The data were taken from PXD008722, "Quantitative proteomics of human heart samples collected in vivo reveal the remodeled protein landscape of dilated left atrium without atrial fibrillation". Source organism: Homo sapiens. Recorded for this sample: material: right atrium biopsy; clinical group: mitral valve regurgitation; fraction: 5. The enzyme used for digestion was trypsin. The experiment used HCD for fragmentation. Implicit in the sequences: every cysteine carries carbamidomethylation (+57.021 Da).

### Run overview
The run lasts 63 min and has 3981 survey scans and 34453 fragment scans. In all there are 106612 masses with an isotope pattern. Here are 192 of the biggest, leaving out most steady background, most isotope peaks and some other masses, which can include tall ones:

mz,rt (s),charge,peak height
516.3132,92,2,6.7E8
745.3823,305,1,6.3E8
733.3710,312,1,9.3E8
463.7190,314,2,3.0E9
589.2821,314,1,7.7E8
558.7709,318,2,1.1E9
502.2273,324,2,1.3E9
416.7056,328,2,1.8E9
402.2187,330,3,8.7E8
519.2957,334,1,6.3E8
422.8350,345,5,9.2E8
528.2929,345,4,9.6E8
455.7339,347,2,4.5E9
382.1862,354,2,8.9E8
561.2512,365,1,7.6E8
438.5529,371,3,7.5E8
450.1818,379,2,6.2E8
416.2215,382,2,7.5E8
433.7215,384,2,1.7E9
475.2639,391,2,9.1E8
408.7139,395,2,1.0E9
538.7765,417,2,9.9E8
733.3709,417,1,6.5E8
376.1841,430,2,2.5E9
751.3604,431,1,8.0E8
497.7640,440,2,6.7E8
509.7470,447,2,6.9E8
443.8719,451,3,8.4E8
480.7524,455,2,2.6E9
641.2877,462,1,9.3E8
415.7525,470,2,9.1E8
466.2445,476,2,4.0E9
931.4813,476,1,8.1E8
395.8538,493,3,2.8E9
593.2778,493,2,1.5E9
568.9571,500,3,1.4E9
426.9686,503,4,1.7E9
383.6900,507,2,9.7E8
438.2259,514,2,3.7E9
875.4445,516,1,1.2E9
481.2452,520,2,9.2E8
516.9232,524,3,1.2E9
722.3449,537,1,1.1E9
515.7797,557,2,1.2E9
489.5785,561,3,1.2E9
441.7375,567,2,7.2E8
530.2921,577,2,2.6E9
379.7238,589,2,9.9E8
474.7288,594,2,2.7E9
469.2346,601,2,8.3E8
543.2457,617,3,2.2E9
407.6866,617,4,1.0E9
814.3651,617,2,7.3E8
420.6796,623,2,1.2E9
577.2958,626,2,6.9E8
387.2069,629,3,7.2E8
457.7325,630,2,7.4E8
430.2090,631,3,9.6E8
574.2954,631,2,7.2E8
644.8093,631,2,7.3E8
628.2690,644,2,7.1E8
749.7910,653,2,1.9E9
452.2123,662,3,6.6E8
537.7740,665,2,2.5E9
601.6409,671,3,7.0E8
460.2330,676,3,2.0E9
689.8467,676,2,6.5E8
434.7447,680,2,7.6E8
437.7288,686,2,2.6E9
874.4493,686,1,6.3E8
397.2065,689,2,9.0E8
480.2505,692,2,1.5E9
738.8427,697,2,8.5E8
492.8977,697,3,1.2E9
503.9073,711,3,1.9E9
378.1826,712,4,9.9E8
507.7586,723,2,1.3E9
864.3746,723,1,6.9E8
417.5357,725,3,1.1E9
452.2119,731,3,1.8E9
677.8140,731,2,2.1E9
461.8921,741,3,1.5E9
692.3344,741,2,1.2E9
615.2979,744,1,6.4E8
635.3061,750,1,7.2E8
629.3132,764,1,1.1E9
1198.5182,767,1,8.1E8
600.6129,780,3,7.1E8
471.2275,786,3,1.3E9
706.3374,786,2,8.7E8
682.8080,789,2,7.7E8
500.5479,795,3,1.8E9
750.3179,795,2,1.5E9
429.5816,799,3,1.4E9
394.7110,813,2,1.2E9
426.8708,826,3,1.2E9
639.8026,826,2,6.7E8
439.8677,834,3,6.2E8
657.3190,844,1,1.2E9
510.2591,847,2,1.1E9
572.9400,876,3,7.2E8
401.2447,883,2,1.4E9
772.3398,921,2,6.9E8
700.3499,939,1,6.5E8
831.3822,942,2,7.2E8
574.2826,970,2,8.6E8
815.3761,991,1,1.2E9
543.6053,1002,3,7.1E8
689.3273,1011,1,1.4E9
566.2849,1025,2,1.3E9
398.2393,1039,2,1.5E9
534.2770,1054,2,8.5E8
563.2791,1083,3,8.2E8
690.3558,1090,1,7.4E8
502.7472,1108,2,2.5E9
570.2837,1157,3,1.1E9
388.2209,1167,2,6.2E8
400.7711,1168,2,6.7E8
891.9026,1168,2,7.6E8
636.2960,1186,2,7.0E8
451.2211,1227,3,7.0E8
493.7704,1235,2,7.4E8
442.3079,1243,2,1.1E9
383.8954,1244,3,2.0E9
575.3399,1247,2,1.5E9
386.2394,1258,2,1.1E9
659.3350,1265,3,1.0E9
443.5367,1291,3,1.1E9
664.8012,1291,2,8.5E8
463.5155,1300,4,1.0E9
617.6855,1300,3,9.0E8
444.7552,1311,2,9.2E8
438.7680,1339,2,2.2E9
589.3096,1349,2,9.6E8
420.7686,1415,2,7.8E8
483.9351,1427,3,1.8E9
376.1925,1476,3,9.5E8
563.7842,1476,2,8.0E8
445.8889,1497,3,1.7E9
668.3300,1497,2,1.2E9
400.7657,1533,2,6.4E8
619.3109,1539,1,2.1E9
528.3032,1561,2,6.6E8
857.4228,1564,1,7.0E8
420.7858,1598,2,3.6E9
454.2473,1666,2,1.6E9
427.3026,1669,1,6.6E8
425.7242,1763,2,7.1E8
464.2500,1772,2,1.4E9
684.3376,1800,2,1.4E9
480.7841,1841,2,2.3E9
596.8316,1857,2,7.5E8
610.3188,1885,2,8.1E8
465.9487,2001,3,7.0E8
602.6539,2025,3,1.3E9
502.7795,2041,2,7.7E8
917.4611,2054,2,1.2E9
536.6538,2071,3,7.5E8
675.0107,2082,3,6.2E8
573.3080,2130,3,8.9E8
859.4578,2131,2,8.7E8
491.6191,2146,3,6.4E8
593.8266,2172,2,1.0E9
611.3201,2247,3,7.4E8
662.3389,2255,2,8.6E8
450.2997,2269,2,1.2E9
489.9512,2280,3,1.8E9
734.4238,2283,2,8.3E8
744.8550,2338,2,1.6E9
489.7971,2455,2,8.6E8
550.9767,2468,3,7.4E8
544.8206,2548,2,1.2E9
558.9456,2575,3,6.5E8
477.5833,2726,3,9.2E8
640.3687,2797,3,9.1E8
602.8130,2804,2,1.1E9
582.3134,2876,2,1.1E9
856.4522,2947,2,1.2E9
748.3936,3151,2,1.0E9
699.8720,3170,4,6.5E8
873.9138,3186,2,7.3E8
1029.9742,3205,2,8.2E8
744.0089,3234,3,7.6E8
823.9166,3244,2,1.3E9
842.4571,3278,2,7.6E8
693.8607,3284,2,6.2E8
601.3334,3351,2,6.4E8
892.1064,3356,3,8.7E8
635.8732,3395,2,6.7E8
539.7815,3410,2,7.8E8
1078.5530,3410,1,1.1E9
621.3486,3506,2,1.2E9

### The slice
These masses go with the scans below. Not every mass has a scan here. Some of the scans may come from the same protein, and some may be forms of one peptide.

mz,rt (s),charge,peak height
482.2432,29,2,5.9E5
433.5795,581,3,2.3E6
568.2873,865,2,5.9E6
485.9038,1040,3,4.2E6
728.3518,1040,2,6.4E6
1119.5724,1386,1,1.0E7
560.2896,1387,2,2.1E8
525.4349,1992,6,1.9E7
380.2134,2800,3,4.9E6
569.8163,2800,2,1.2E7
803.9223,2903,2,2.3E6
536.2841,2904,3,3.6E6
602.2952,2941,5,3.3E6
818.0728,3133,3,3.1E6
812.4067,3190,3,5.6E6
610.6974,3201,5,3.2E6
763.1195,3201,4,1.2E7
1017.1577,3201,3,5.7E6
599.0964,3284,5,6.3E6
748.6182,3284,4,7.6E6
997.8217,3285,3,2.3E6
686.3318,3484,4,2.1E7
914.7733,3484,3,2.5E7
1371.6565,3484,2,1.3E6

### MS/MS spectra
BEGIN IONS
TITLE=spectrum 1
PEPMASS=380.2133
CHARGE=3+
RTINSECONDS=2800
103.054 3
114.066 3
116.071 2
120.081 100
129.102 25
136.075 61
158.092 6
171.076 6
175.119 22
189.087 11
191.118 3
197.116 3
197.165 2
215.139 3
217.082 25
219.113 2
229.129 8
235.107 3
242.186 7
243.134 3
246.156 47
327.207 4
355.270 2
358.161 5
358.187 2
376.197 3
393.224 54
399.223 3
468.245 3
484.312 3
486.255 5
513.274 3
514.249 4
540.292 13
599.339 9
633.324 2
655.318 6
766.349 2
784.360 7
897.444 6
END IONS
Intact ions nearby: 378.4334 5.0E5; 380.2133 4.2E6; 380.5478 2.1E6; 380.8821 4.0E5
Explained peaks:
120.081 immonium F
158.092 y1-NH3
175.119 y1
191.118 FA-CO internal
197.116 y3²⁺
215.139 LE-CO internal
219.113 FA internal
229.129 y2-NH3
242.186 b2
243.134 LE internal
246.156 y2
355.270 b3
358.161 LED internal
376.197 y3-NH3
393.224 y3
484.312 b4
486.255 KLED internal
513.274 y8²⁺
540.292 y4
599.339 b5
655.318 y5
766.349 y6-H2O
784.360 y6
897.444 y7
Proposed peptides:
- LKLEDFFAR (firm)
From: Glucose-6-phosphate 1-dehydrogenase (G6PD, P11413)

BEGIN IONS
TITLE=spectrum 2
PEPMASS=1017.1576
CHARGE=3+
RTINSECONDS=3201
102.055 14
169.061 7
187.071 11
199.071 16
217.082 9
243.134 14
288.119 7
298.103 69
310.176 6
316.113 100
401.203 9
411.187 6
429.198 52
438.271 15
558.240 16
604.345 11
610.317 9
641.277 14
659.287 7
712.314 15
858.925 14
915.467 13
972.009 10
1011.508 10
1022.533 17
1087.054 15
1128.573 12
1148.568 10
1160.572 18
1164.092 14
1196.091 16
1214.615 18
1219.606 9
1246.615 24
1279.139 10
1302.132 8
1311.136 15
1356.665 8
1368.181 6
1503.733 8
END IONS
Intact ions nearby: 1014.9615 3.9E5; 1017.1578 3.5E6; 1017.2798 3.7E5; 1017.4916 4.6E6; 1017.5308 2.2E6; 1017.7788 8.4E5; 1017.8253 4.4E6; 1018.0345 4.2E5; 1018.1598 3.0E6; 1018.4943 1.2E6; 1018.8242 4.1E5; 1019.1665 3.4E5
Explained peaks:
102.055 immonium E
169.061 b2-H2O
187.071 b2
199.071 SE-H2O internal
217.082 SE internal
243.134 EL internal
288.119 a3
298.103 b3-H2O
310.176 y2
316.113 b3
401.203 a4
411.187 b4-H2O
429.198 b4
438.271 y3
558.240 b5
610.317 y5
641.277 b6-H2O
659.287 b6
712.314 b7-H2O
858.925 y15²⁺
915.467 y16²⁺
972.009 y17²⁺
1011.508 y9
1022.533 y18²⁺
1087.054 y19²⁺
1128.573 y20-CH4SO²⁺
1148.568 y10
1160.572 y20²⁺
1164.092 y21-CH4SO²⁺
1196.091 y21²⁺
1214.615 y22-CH4SO²⁺
1219.606 y11
1246.615 y22²⁺
1279.139 y23-CH4SO²⁺
1302.132 y23-H2O²⁺
1311.136 y23²⁺
1356.665 y12
1503.733 y13
Proposed peptides:
- [+42.0106]-GSELETAM[+15.9949]ETLINVFHAHSGKEGDKYK (firm)
From: Protein S100-A1 (S100A1, P23297)

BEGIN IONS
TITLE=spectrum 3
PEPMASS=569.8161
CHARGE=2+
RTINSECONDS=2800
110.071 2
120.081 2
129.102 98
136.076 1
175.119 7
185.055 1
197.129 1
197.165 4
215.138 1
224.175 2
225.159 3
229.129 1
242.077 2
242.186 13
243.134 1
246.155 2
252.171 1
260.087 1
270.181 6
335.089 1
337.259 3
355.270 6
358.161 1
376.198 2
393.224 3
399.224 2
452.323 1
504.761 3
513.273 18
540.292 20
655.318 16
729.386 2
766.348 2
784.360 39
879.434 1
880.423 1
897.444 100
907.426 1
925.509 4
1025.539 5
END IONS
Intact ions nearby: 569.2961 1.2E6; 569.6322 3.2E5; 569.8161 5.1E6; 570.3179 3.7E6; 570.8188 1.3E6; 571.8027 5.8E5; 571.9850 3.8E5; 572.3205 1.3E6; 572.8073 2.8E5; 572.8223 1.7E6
The same neutral mass as scan 1, at another charge and at about the same time. Shared peaks include that scan's y1, y2, y3, y4, y5, y6, y7 and y8²⁺.
Explained peaks:
120.081 immonium F
175.119 y1
215.138 LE-CO internal
224.175 b2-H2O
225.159 b2-NH3
229.129 y2-NH3
242.186 b2
243.134 LE internal
246.155 y2
337.259 b3-H2O
355.270 b3
358.161 LED internal
376.198 y3-NH3
393.224 y3
504.761 y8-NH3²⁺
513.273 y8²⁺
540.292 y4
655.318 y5
729.386 b6-NH3
766.348 y6-H2O
784.360 y6
879.434 y7-H2O
880.423 y7-NH3
897.444 y7
1025.539 y8
Proposed peptides:
- LKLEDFFAR (firm)
From: Glucose-6-phosphate 1-dehydrogenase (G6PD, P11413)

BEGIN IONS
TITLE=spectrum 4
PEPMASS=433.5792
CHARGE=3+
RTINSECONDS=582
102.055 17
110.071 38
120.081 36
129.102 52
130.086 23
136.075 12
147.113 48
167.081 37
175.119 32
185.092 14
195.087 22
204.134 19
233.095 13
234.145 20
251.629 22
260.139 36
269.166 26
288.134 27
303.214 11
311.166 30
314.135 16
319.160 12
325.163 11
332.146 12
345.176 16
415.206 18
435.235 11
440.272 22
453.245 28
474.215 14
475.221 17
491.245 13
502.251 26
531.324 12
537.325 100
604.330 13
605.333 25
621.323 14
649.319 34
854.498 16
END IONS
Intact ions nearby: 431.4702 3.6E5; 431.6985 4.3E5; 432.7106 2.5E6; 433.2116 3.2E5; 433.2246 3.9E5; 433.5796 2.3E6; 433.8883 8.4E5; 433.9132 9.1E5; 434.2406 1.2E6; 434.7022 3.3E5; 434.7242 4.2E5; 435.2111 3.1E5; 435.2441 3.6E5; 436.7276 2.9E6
Explained peaks:
110.071 immonium H
120.081 immonium F
175.119 y1
195.087 b2
251.629 b5²⁺
269.166 y4²⁺
303.214 y2
314.135 b3-H2O
325.163 b6²⁺
332.146 b3
440.272 y3
502.251 b5
537.325 y4
621.323 a6
649.319 b6
854.498 y7
Proposed peptides:
- HGHLGFLPHKR (firm)
From: Ribosomal protein uL3-like (RPL3L, Q92901)

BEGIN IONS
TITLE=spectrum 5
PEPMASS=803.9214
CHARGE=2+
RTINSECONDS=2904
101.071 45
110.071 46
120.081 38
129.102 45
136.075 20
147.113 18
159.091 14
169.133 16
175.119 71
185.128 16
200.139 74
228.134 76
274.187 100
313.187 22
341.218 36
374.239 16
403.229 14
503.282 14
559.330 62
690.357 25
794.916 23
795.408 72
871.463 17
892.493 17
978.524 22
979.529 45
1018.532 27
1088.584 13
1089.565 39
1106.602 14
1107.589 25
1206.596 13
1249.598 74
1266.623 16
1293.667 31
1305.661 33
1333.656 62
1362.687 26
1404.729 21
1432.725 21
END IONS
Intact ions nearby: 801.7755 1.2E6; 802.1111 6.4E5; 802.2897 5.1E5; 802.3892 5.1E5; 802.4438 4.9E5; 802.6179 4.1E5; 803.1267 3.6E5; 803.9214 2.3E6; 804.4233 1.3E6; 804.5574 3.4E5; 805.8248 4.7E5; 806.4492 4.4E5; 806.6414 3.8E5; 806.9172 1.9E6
Explained peaks:
120.081 immonium F
175.119 y1
200.139 a2
228.134 b2
274.187 y2
341.218 b3
403.229 y3
559.330 y4
690.357 y11²⁺
794.916 parent-H2O²⁺
795.408 parent-NH3²⁺
871.463 y7-NH3
1018.532 y8-NH3
1088.584 y9-H2O
1089.565 y9-NH3
1106.602 y9
1249.598 y10-NH3
1266.623 y10
1305.661 a11
1333.656 b11
1362.687 y11-NH3
1404.729 a12
1432.725 b12
Proposed peptides:
- NLICAFLTDREVR (firm)
From: Rho-associated protein kinase 2 (ROCK2, O75116) (or a close relative)

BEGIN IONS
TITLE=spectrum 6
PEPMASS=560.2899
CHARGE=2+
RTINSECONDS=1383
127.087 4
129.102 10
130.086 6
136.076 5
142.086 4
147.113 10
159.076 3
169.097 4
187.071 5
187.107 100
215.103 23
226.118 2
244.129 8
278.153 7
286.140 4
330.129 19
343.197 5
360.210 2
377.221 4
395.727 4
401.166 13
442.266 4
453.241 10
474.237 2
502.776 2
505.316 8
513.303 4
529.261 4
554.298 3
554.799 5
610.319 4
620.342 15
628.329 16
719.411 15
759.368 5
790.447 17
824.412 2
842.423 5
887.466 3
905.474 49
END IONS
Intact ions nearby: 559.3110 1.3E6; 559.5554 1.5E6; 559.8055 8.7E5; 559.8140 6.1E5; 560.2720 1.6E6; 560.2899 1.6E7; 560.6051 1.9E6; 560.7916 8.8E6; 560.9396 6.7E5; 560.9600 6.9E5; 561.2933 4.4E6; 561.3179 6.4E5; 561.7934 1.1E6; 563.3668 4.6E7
Explained peaks:
129.102 y1-H2O
130.086 y1-NH3
147.113 y1
159.076 DA-CO internal
187.071 DA internal
187.107 a2
215.103 b2
244.129 DK internal
278.153 y2
286.140 VDA internal
330.129 b3
343.197 VDK internal
360.210 y6²⁺
377.221 y3
395.727 y7²⁺
401.166 b4
442.266 VDKV internal
453.241 y8²⁺
474.237 DKVM internal
502.776 y9²⁺
505.316 y4
620.342 y5
719.411 y6
790.447 y7
824.412 b8-H2O
842.423 b8
887.466 y8-H2O
905.474 y8
Proposed peptides:
- DVDAVDKVMK (firm)
From: Protein S100-A1 (S100A1, P23297)

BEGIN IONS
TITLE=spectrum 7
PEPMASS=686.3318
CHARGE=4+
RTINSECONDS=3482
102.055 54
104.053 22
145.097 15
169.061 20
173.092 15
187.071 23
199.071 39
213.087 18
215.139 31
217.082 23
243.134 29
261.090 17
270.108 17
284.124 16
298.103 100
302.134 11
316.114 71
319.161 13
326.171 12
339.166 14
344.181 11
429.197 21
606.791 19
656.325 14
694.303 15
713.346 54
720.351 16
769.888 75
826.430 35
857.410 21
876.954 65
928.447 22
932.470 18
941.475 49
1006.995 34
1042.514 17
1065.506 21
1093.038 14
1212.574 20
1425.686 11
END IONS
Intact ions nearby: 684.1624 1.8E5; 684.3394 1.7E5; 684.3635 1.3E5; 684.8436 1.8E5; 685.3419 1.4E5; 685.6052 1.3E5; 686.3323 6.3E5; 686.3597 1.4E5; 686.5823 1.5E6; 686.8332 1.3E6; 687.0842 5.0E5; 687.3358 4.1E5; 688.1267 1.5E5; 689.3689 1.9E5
Relative to scan 2, the neutral mass is about 307.15 Da lighter. The peaks in common include that scan's b2, b3 and b4. Shifted by that mass, divided by the ion's charge: that scan's y20²⁺ to 1006.995 (y18²⁺ here), y21²⁺ to 1042.514 (y19²⁺ here), y22²⁺ to 1093.038 (y20²⁺ here).
Explained peaks:
102.055 immonium E
104.053 immonium M
145.097 TA-CO internal
169.061 b2-H2O
173.092 TA internal
187.071 b2
199.071 SE-H2O internal
215.139 TL internal
217.082 SE internal
243.134 EL internal
261.090 ME internal
298.103 b3-H2O
302.134 y3-NH3
316.114 b3
319.161 y3
326.171 LET-H2O internal
344.181 LET internal
429.197 b4
606.791 y11²⁺
656.325 y12²⁺
713.346 y13²⁺
720.351 y7
769.888 y14²⁺
826.430 y15²⁺
857.410 y8
876.954 y16²⁺
928.447 y9
932.470 y17-H2O²⁺
941.475 y17²⁺
1006.995 y18²⁺
1042.514 y19²⁺
1065.506 y10
1093.038 y20²⁺
1212.574 y11
1425.686 y13
Proposed peptides:
- [+42.0106]-GSELETAMETLINVFHAHSGKEGDK (firm)
From: Protein S100-A1 (S100A1, P23297)

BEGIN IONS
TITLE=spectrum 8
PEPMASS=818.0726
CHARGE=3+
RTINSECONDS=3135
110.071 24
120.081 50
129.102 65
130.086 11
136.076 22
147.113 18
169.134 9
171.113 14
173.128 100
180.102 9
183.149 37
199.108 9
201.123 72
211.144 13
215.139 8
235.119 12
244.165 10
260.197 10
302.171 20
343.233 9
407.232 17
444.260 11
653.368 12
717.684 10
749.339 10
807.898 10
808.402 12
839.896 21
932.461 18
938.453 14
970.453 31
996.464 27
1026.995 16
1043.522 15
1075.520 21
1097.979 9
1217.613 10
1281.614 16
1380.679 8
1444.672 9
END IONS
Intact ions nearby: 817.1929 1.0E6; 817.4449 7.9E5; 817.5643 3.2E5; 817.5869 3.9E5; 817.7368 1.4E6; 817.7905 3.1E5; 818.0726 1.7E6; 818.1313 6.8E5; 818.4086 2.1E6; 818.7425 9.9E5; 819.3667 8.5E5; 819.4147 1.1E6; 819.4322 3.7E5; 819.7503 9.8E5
Explained peaks:
110.071 immonium H
120.081 immonium F
129.102 y1-H2O
130.086 y1-NH3
136.076 immonium Y
147.113 y1
171.113 LG internal
173.128 a2
183.149 PL-CO internal
199.108 TP internal
201.123 b2
211.144 PL internal
215.139 IT internal
235.119 PH internal
260.197 y2
302.171 b3
343.233 y3-CH4SO
407.232 y3
653.368 y5
807.898 y14-CH4SO²⁺
808.402 y14-CH4SO²⁺ 13C
839.896 y14²⁺
938.453 y17-CH4SO²⁺
970.453 y17²⁺
1026.995 y18²⁺
1043.522 y19-CH4SO²⁺
1075.520 y19²⁺
1217.613 y11-CH4SO
1281.614 y11
1380.679 y12-CH4SO
1444.672 y12
Proposed peptides:
- SITPLGGFPHYGEVNNDFVM[+15.9949]LK at M+1 (firm)
From: Ribosomal protein uL3-like (RPL3L, Q92901)

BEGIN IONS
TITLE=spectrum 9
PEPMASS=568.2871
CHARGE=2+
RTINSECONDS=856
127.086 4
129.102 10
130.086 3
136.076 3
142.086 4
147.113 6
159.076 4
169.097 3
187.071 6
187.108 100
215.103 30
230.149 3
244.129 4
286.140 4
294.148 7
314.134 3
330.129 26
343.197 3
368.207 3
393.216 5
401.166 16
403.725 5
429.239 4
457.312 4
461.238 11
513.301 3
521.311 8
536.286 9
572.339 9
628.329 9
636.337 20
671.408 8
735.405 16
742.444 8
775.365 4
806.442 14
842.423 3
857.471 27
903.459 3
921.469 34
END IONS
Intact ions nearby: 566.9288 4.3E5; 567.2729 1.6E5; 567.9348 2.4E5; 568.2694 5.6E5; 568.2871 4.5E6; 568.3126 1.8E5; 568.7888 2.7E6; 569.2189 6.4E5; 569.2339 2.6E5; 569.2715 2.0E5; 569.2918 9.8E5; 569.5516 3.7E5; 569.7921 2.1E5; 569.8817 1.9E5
Relative to scan 6, this peptide measures about 15.99 Da heavier. Recurring here: that scan's b2, b3, b4, b8 and y1. Moved by the same mass: that scan's y2 to 294.148, y3 to 393.216, y4 to 521.311, y5 to 636.337, y6 to 735.405.
Explained peaks:
129.102 y1-H2O
130.086 y1-NH3
147.113 y1
159.076 DA-CO internal
187.071 DA internal
187.108 a2
215.103 b2
230.149 y2-CH4SO
244.129 DK internal
286.140 VDA internal
294.148 y2
330.129 b3
343.197 VDK internal
368.207 y6²⁺
393.216 y3
401.166 b4
403.725 y7²⁺
429.239 y8-CH4SO²⁺
457.312 y4-CH4SO
461.238 y8²⁺
521.311 y4
536.286 parent-CH4SO²⁺
572.339 y5-CH4SO
636.337 y5
671.408 y6-CH4SO
735.405 y6
742.444 y7-CH4SO
806.442 y7
842.423 b8
857.471 y8-CH4SO
903.459 y8-H2O
921.469 y8
Proposed peptides:
- DVDAVDKVM[+15.9949]K (firm)
From: Protein S100-A1 (S100A1, P23297)

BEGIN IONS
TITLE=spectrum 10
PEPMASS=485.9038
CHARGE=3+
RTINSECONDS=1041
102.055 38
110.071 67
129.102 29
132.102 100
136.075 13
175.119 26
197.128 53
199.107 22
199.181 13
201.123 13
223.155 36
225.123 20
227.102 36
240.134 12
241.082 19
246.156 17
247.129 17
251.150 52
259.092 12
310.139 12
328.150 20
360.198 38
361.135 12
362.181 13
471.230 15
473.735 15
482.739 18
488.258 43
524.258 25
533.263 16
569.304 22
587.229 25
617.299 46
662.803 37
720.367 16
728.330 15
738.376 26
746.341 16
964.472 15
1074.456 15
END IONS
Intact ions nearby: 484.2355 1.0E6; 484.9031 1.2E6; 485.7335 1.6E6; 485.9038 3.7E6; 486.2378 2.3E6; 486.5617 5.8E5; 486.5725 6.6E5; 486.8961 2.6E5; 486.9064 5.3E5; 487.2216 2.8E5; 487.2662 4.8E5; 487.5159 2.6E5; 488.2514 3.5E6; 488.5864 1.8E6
Explained peaks:
102.055 immonium E
110.071 immonium H
132.102 y1
199.107 TP internal
223.155 a2
227.102 PE internal
247.129 y2
251.150 b2
310.139 ETP-H2O internal
328.150 ETP internal
361.135 TSGD internal
362.181 b3-H2O
473.735 b8-H2O²⁺
482.739 b8²⁺
524.258 b9-H2O²⁺
533.263 b9²⁺
587.229 PETSGD internal
662.803 b12²⁺
720.367 b6-H2O
738.376 b6
964.472 b8
Proposed peptides:
- HLEKETPETSGDL (firm)
From: Ribosomal protein uL3-like (RPL3L, Q92901)

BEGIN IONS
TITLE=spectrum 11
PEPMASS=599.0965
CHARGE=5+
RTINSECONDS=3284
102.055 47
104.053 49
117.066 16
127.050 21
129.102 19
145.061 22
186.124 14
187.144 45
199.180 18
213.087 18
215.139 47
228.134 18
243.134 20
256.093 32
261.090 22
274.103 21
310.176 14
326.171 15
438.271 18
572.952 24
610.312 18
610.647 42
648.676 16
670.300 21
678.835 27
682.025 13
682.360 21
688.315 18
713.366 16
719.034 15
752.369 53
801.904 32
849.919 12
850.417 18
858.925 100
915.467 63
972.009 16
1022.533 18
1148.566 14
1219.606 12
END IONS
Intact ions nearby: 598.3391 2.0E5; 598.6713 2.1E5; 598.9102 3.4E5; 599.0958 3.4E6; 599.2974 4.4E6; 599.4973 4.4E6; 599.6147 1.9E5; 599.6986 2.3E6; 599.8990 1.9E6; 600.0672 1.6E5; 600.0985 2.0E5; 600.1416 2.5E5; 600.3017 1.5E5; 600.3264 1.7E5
Compared with scan 2, this peptide measures about 58.00 Da lighter. The peaks in common include that scan's y2, y3, y10, y11, y15²⁺, y16²⁺, y17²⁺ and y18²⁺.
Explained peaks:
102.055 immonium E
104.053 immonium M
117.066 a2
127.050 b2-H2O
129.102 y1-H2O
145.061 b2
186.124 GK internal
187.144 TL-CO internal
215.139 TL internal
228.134 IN internal
243.134 EL internal
256.093 b3-H2O
261.090 ME internal
274.103 b3
310.176 y2
438.271 y3
572.952 y15³⁺
610.647 y16³⁺
670.300 b7-H2O
678.835 y12²⁺
682.025 y18³⁺
682.360 y18³⁺ 13C
688.315 b7
752.369 y13²⁺
801.904 y14²⁺
849.919 y15-H2O²⁺
850.417 y15-H2O²⁺ 13C
858.925 y15²⁺
915.467 y16²⁺
972.009 y17²⁺
1022.533 y18²⁺
1148.566 y10
1219.606 y11
Proposed peptides:
- GSELETAMETLINVFHAHSGKEGDKYK (firm)
From: Protein S100-A1 (S100A1, P23297)

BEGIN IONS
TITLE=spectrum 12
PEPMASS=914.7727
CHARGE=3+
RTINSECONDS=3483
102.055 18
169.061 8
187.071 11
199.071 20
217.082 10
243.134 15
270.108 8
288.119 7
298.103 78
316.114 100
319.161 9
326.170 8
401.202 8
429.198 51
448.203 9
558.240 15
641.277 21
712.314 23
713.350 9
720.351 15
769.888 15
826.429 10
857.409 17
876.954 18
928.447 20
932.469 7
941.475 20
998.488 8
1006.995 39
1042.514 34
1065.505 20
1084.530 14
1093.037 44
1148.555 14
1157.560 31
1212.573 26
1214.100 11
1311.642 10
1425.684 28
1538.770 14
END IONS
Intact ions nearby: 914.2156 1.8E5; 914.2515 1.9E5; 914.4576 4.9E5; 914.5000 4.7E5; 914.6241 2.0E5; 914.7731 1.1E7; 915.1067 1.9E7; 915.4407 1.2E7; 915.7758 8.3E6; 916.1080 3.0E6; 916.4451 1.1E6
The same neutral mass as scan 7, at another charge and at about the same time. The peaks in common include scan 7's y13²⁺, y14²⁺, y15²⁺, y16²⁺, y17²⁺, y18²⁺, y19²⁺ and y20²⁺.
Explained peaks:
102.055 immonium E
169.061 b2-H2O
187.071 b2
199.071 SE-H2O internal
217.082 SE internal
243.134 EL internal
288.119 a3
298.103 b3-H2O
316.114 b3
319.161 y3
401.202 a4
429.198 b4
448.203 y4
558.240 b5
641.277 b6-H2O
712.314 b7-H2O
713.350 y13²⁺
720.351 y7
769.888 y14²⁺
826.429 y15²⁺
857.409 y8
876.954 y16²⁺
928.447 y9
932.469 y17-H2O²⁺
941.475 y17²⁺
998.488 y18-NH3²⁺
1006.995 y18²⁺
1042.514 y19²⁺
1065.505 y10
1084.530 y20-NH3²⁺
1093.037 y20²⁺
1148.555 y21-H2O²⁺
1157.560 y21²⁺
1212.573 y11
1214.100 y22²⁺
1311.642 y12
1425.684 y13
1538.770 y14
Proposed peptides:
- [+42.0106]-GSELETAMETLINVFHAHSGKEGDK (firm)
From: Protein S100-A1 (S100A1, P23297)

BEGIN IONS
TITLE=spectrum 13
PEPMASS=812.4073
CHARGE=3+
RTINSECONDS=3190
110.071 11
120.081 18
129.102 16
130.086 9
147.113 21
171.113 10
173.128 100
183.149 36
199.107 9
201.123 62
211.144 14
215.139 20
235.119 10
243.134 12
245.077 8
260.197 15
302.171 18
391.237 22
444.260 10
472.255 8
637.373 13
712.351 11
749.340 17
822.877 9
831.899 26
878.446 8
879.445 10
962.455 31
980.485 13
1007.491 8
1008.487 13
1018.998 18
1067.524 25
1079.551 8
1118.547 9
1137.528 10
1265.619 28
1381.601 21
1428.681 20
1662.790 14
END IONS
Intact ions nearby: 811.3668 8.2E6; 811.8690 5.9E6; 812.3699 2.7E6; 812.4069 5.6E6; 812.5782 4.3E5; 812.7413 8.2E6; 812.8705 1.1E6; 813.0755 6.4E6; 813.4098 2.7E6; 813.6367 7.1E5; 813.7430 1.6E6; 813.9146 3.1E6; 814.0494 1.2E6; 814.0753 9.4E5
Explained peaks:
110.071 immonium H
120.081 immonium F
129.102 y1-H2O
130.086 y1-NH3
147.113 y1
171.113 LG internal
173.128 a2
183.149 PL-CO internal
199.107 TP internal
201.123 b2
211.144 PL internal
215.139 IT internal
235.119 PH internal
260.197 y2
302.171 b3
391.237 y3
472.255 PLGGF internal
637.373 y5
831.899 y14²⁺
962.455 y17²⁺
980.485 y8
1018.998 y18²⁺
1067.524 y19²⁺
1079.551 y9
1265.619 y11
1428.681 y12
1662.790 y14
Proposed peptides:
- SITPLGGFPHYGEVNNDFVMLK (firm)
From: Ribosomal protein uL3-like (RPL3L, Q92901)

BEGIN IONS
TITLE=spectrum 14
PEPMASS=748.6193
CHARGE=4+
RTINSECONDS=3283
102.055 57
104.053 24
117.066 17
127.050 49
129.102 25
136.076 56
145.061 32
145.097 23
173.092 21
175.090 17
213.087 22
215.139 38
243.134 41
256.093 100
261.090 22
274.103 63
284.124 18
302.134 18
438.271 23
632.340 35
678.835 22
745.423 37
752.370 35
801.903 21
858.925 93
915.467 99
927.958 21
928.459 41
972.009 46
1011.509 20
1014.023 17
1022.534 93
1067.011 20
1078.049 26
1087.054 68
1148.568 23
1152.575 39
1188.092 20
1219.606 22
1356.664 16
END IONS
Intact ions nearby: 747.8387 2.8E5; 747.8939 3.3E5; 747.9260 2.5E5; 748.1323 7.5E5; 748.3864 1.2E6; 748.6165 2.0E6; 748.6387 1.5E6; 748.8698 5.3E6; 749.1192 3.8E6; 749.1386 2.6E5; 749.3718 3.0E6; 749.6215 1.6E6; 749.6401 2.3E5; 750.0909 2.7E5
Same neutral mass as scan 11, in a different charge state and at about the same time. The peaks in common include scan 11's y11, y12²⁺, y13²⁺, y14²⁺, y15²⁺, y16²⁺, y17²⁺ and y18²⁺.
Explained peaks:
102.055 immonium E
104.053 immonium M
117.066 a2
127.050 b2-H2O
129.102 y1-H2O
136.076 immonium Y
145.061 b2
145.097 TA-CO internal
173.092 TA internal
215.139 TL internal
243.134 EL internal
256.093 b3-H2O
261.090 ME internal
274.103 b3
284.124 ETA-H2O internal
302.134 ETA internal
438.271 y3
678.835 y12²⁺
752.370 y13²⁺
801.903 y14²⁺
858.925 y15²⁺
915.467 y16²⁺
972.009 y17²⁺
1011.509 y9
1014.023 y18-NH3²⁺
1022.534 y18²⁺
1078.049 y19-H2O²⁺
1087.054 y19²⁺
1148.568 y10
1152.575 y20²⁺
1188.092 y21²⁺
1219.606 y11
1356.664 y12
Proposed peptides:
- GSELETAMETLINVFHAHSGKEGDKYK (firm)
From: Protein S100-A1 (S100A1, P23297)

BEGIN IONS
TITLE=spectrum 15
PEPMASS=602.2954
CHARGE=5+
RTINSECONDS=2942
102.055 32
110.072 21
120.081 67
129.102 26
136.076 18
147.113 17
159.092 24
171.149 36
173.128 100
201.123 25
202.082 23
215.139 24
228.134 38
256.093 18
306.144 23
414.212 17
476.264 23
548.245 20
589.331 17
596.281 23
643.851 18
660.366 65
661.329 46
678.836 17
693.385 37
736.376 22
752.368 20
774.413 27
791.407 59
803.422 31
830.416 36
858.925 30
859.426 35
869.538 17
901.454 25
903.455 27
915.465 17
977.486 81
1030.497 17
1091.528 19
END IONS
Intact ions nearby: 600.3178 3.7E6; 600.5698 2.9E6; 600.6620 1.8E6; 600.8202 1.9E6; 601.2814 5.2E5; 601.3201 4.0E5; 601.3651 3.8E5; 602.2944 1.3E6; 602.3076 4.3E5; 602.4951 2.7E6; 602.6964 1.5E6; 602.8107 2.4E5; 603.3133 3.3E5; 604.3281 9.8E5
Against scan 14, this peptide measures about 15.99 Da heavier. The peaks in common include scan 14's y12²⁺, y13²⁺, y15²⁺ and y16²⁺.
Explained peaks:
102.055 immonium E
110.072 immonium H
120.081 immonium F
129.102 y1-H2O
136.076 immonium Y
147.113 y1
256.093 b3-H2O
678.836 y12²⁺
752.368 y13²⁺
858.925 y15²⁺
859.426 y15²⁺ 13C
915.465 y16²⁺
Proposed peptides:
- GSELETAM[+15.9949]ETLINVFHAHSGKEGDKYK (tentative)
From: Protein S100-A1 (S100A1, P23297), if the peptide is right

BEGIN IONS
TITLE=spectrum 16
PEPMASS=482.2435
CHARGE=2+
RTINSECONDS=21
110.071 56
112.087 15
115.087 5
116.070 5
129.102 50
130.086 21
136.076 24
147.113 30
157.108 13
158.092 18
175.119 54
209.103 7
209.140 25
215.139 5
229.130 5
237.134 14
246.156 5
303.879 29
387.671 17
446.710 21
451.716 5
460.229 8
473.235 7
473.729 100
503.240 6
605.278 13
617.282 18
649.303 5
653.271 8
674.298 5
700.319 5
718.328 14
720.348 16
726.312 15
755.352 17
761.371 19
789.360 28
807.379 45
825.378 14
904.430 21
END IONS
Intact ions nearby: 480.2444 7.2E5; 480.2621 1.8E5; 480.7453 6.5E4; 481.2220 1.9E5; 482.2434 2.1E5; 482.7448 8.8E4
Explained peaks:
112.087 immonium R-NH3
157.108 y1-H2O
158.092 y1-NH3
175.119 y1
229.130 y2-NH3
246.156 y2
473.235 parent-H2O²⁺
473.729 parent-NH3²⁺
503.240 b5
617.282 b6
649.303 y6
700.319 b7-H2O
718.328 b7
720.348 y7
761.371 a8
789.360 b8
807.379 y8
Proposed peptides:
- RSAGMNTAR (firm)
From: Tryptophan--tRNA ligase, mitochondrial (WARS2, Q9UGM6)

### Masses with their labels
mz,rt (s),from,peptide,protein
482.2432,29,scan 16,RSAGMNTAR,WARS2
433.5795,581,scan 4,HGHLGFLPHKR,RPL3L
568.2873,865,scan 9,DVDAVDKVM[+15.9949]K,S100A1
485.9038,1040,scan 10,HLEKETPETSGDL,RPL3L
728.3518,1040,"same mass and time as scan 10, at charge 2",HLEKETPETSGDL,RPL3L
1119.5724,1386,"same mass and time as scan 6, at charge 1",DVDAVDKVMK,S100A1
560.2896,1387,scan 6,DVDAVDKVMK,S100A1
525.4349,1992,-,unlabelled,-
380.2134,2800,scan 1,LKLEDFFAR,G6PD
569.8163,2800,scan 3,LKLEDFFAR,G6PD
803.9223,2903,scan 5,NLICAFLTDREVR,ROCK2 (or a close relative)
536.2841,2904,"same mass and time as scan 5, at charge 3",NLICAFLTDREVR,ROCK2 (or a close relative)
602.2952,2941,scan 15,GSELETAM[+15.9949]ETLINVFHAHSGKEGDKYK (uncertain),"S100A1, if the peptide is right"
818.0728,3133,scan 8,SITPLGGFPHYGEVNNDFVM[+15.9949]LK at M+1,RPL3L
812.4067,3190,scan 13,SITPLGGFPHYGEVNNDFVMLK,RPL3L
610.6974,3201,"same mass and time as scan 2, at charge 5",[+42.0106]-GSELETAM[+15.9949]ETLINVFHAHSGKEGDKYK,S100A1
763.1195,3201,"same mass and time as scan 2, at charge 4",[+42.0106]-GSELETAM[+15.9949]ETLINVFHAHSGKEGDKYK,S100A1
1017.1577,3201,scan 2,[+42.0106]-GSELETAM[+15.9949]ETLINVFHAHSGKEGDKYK,S100A1
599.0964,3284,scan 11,GSELETAMETLINVFHAHSGKEGDKYK,S100A1
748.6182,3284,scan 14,GSELETAMETLINVFHAHSGKEGDKYK,S100A1
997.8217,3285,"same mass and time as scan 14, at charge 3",GSELETAMETLINVFHAHSGKEGDKYK,S100A1
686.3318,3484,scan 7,[+42.0106]-GSELETAMETLINVFHAHSGKEGDK,S100A1
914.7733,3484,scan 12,[+42.0106]-GSELETAMETLINVFHAHSGKEGDK,S100A1
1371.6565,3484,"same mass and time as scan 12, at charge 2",[+42.0106]-GSELETAMETLINVFHAHSGKEGDK,S100A1

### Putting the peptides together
- Scans 2, 6, 7, 9, 11, 12 and 14: 3 peptides of Protein S100-A1 (S100A1, P23297). These scans cover residues 2-28 and 51-60 of its 94 residues. Scan 15 may belong here too.
- Scans 4, 8, 10 and 13: 3 peptides of Ribosomal protein uL3-like (RPL3L, Q92901). These scans cover residues 11-21, 313-334 and 395-407 of its 407 residues.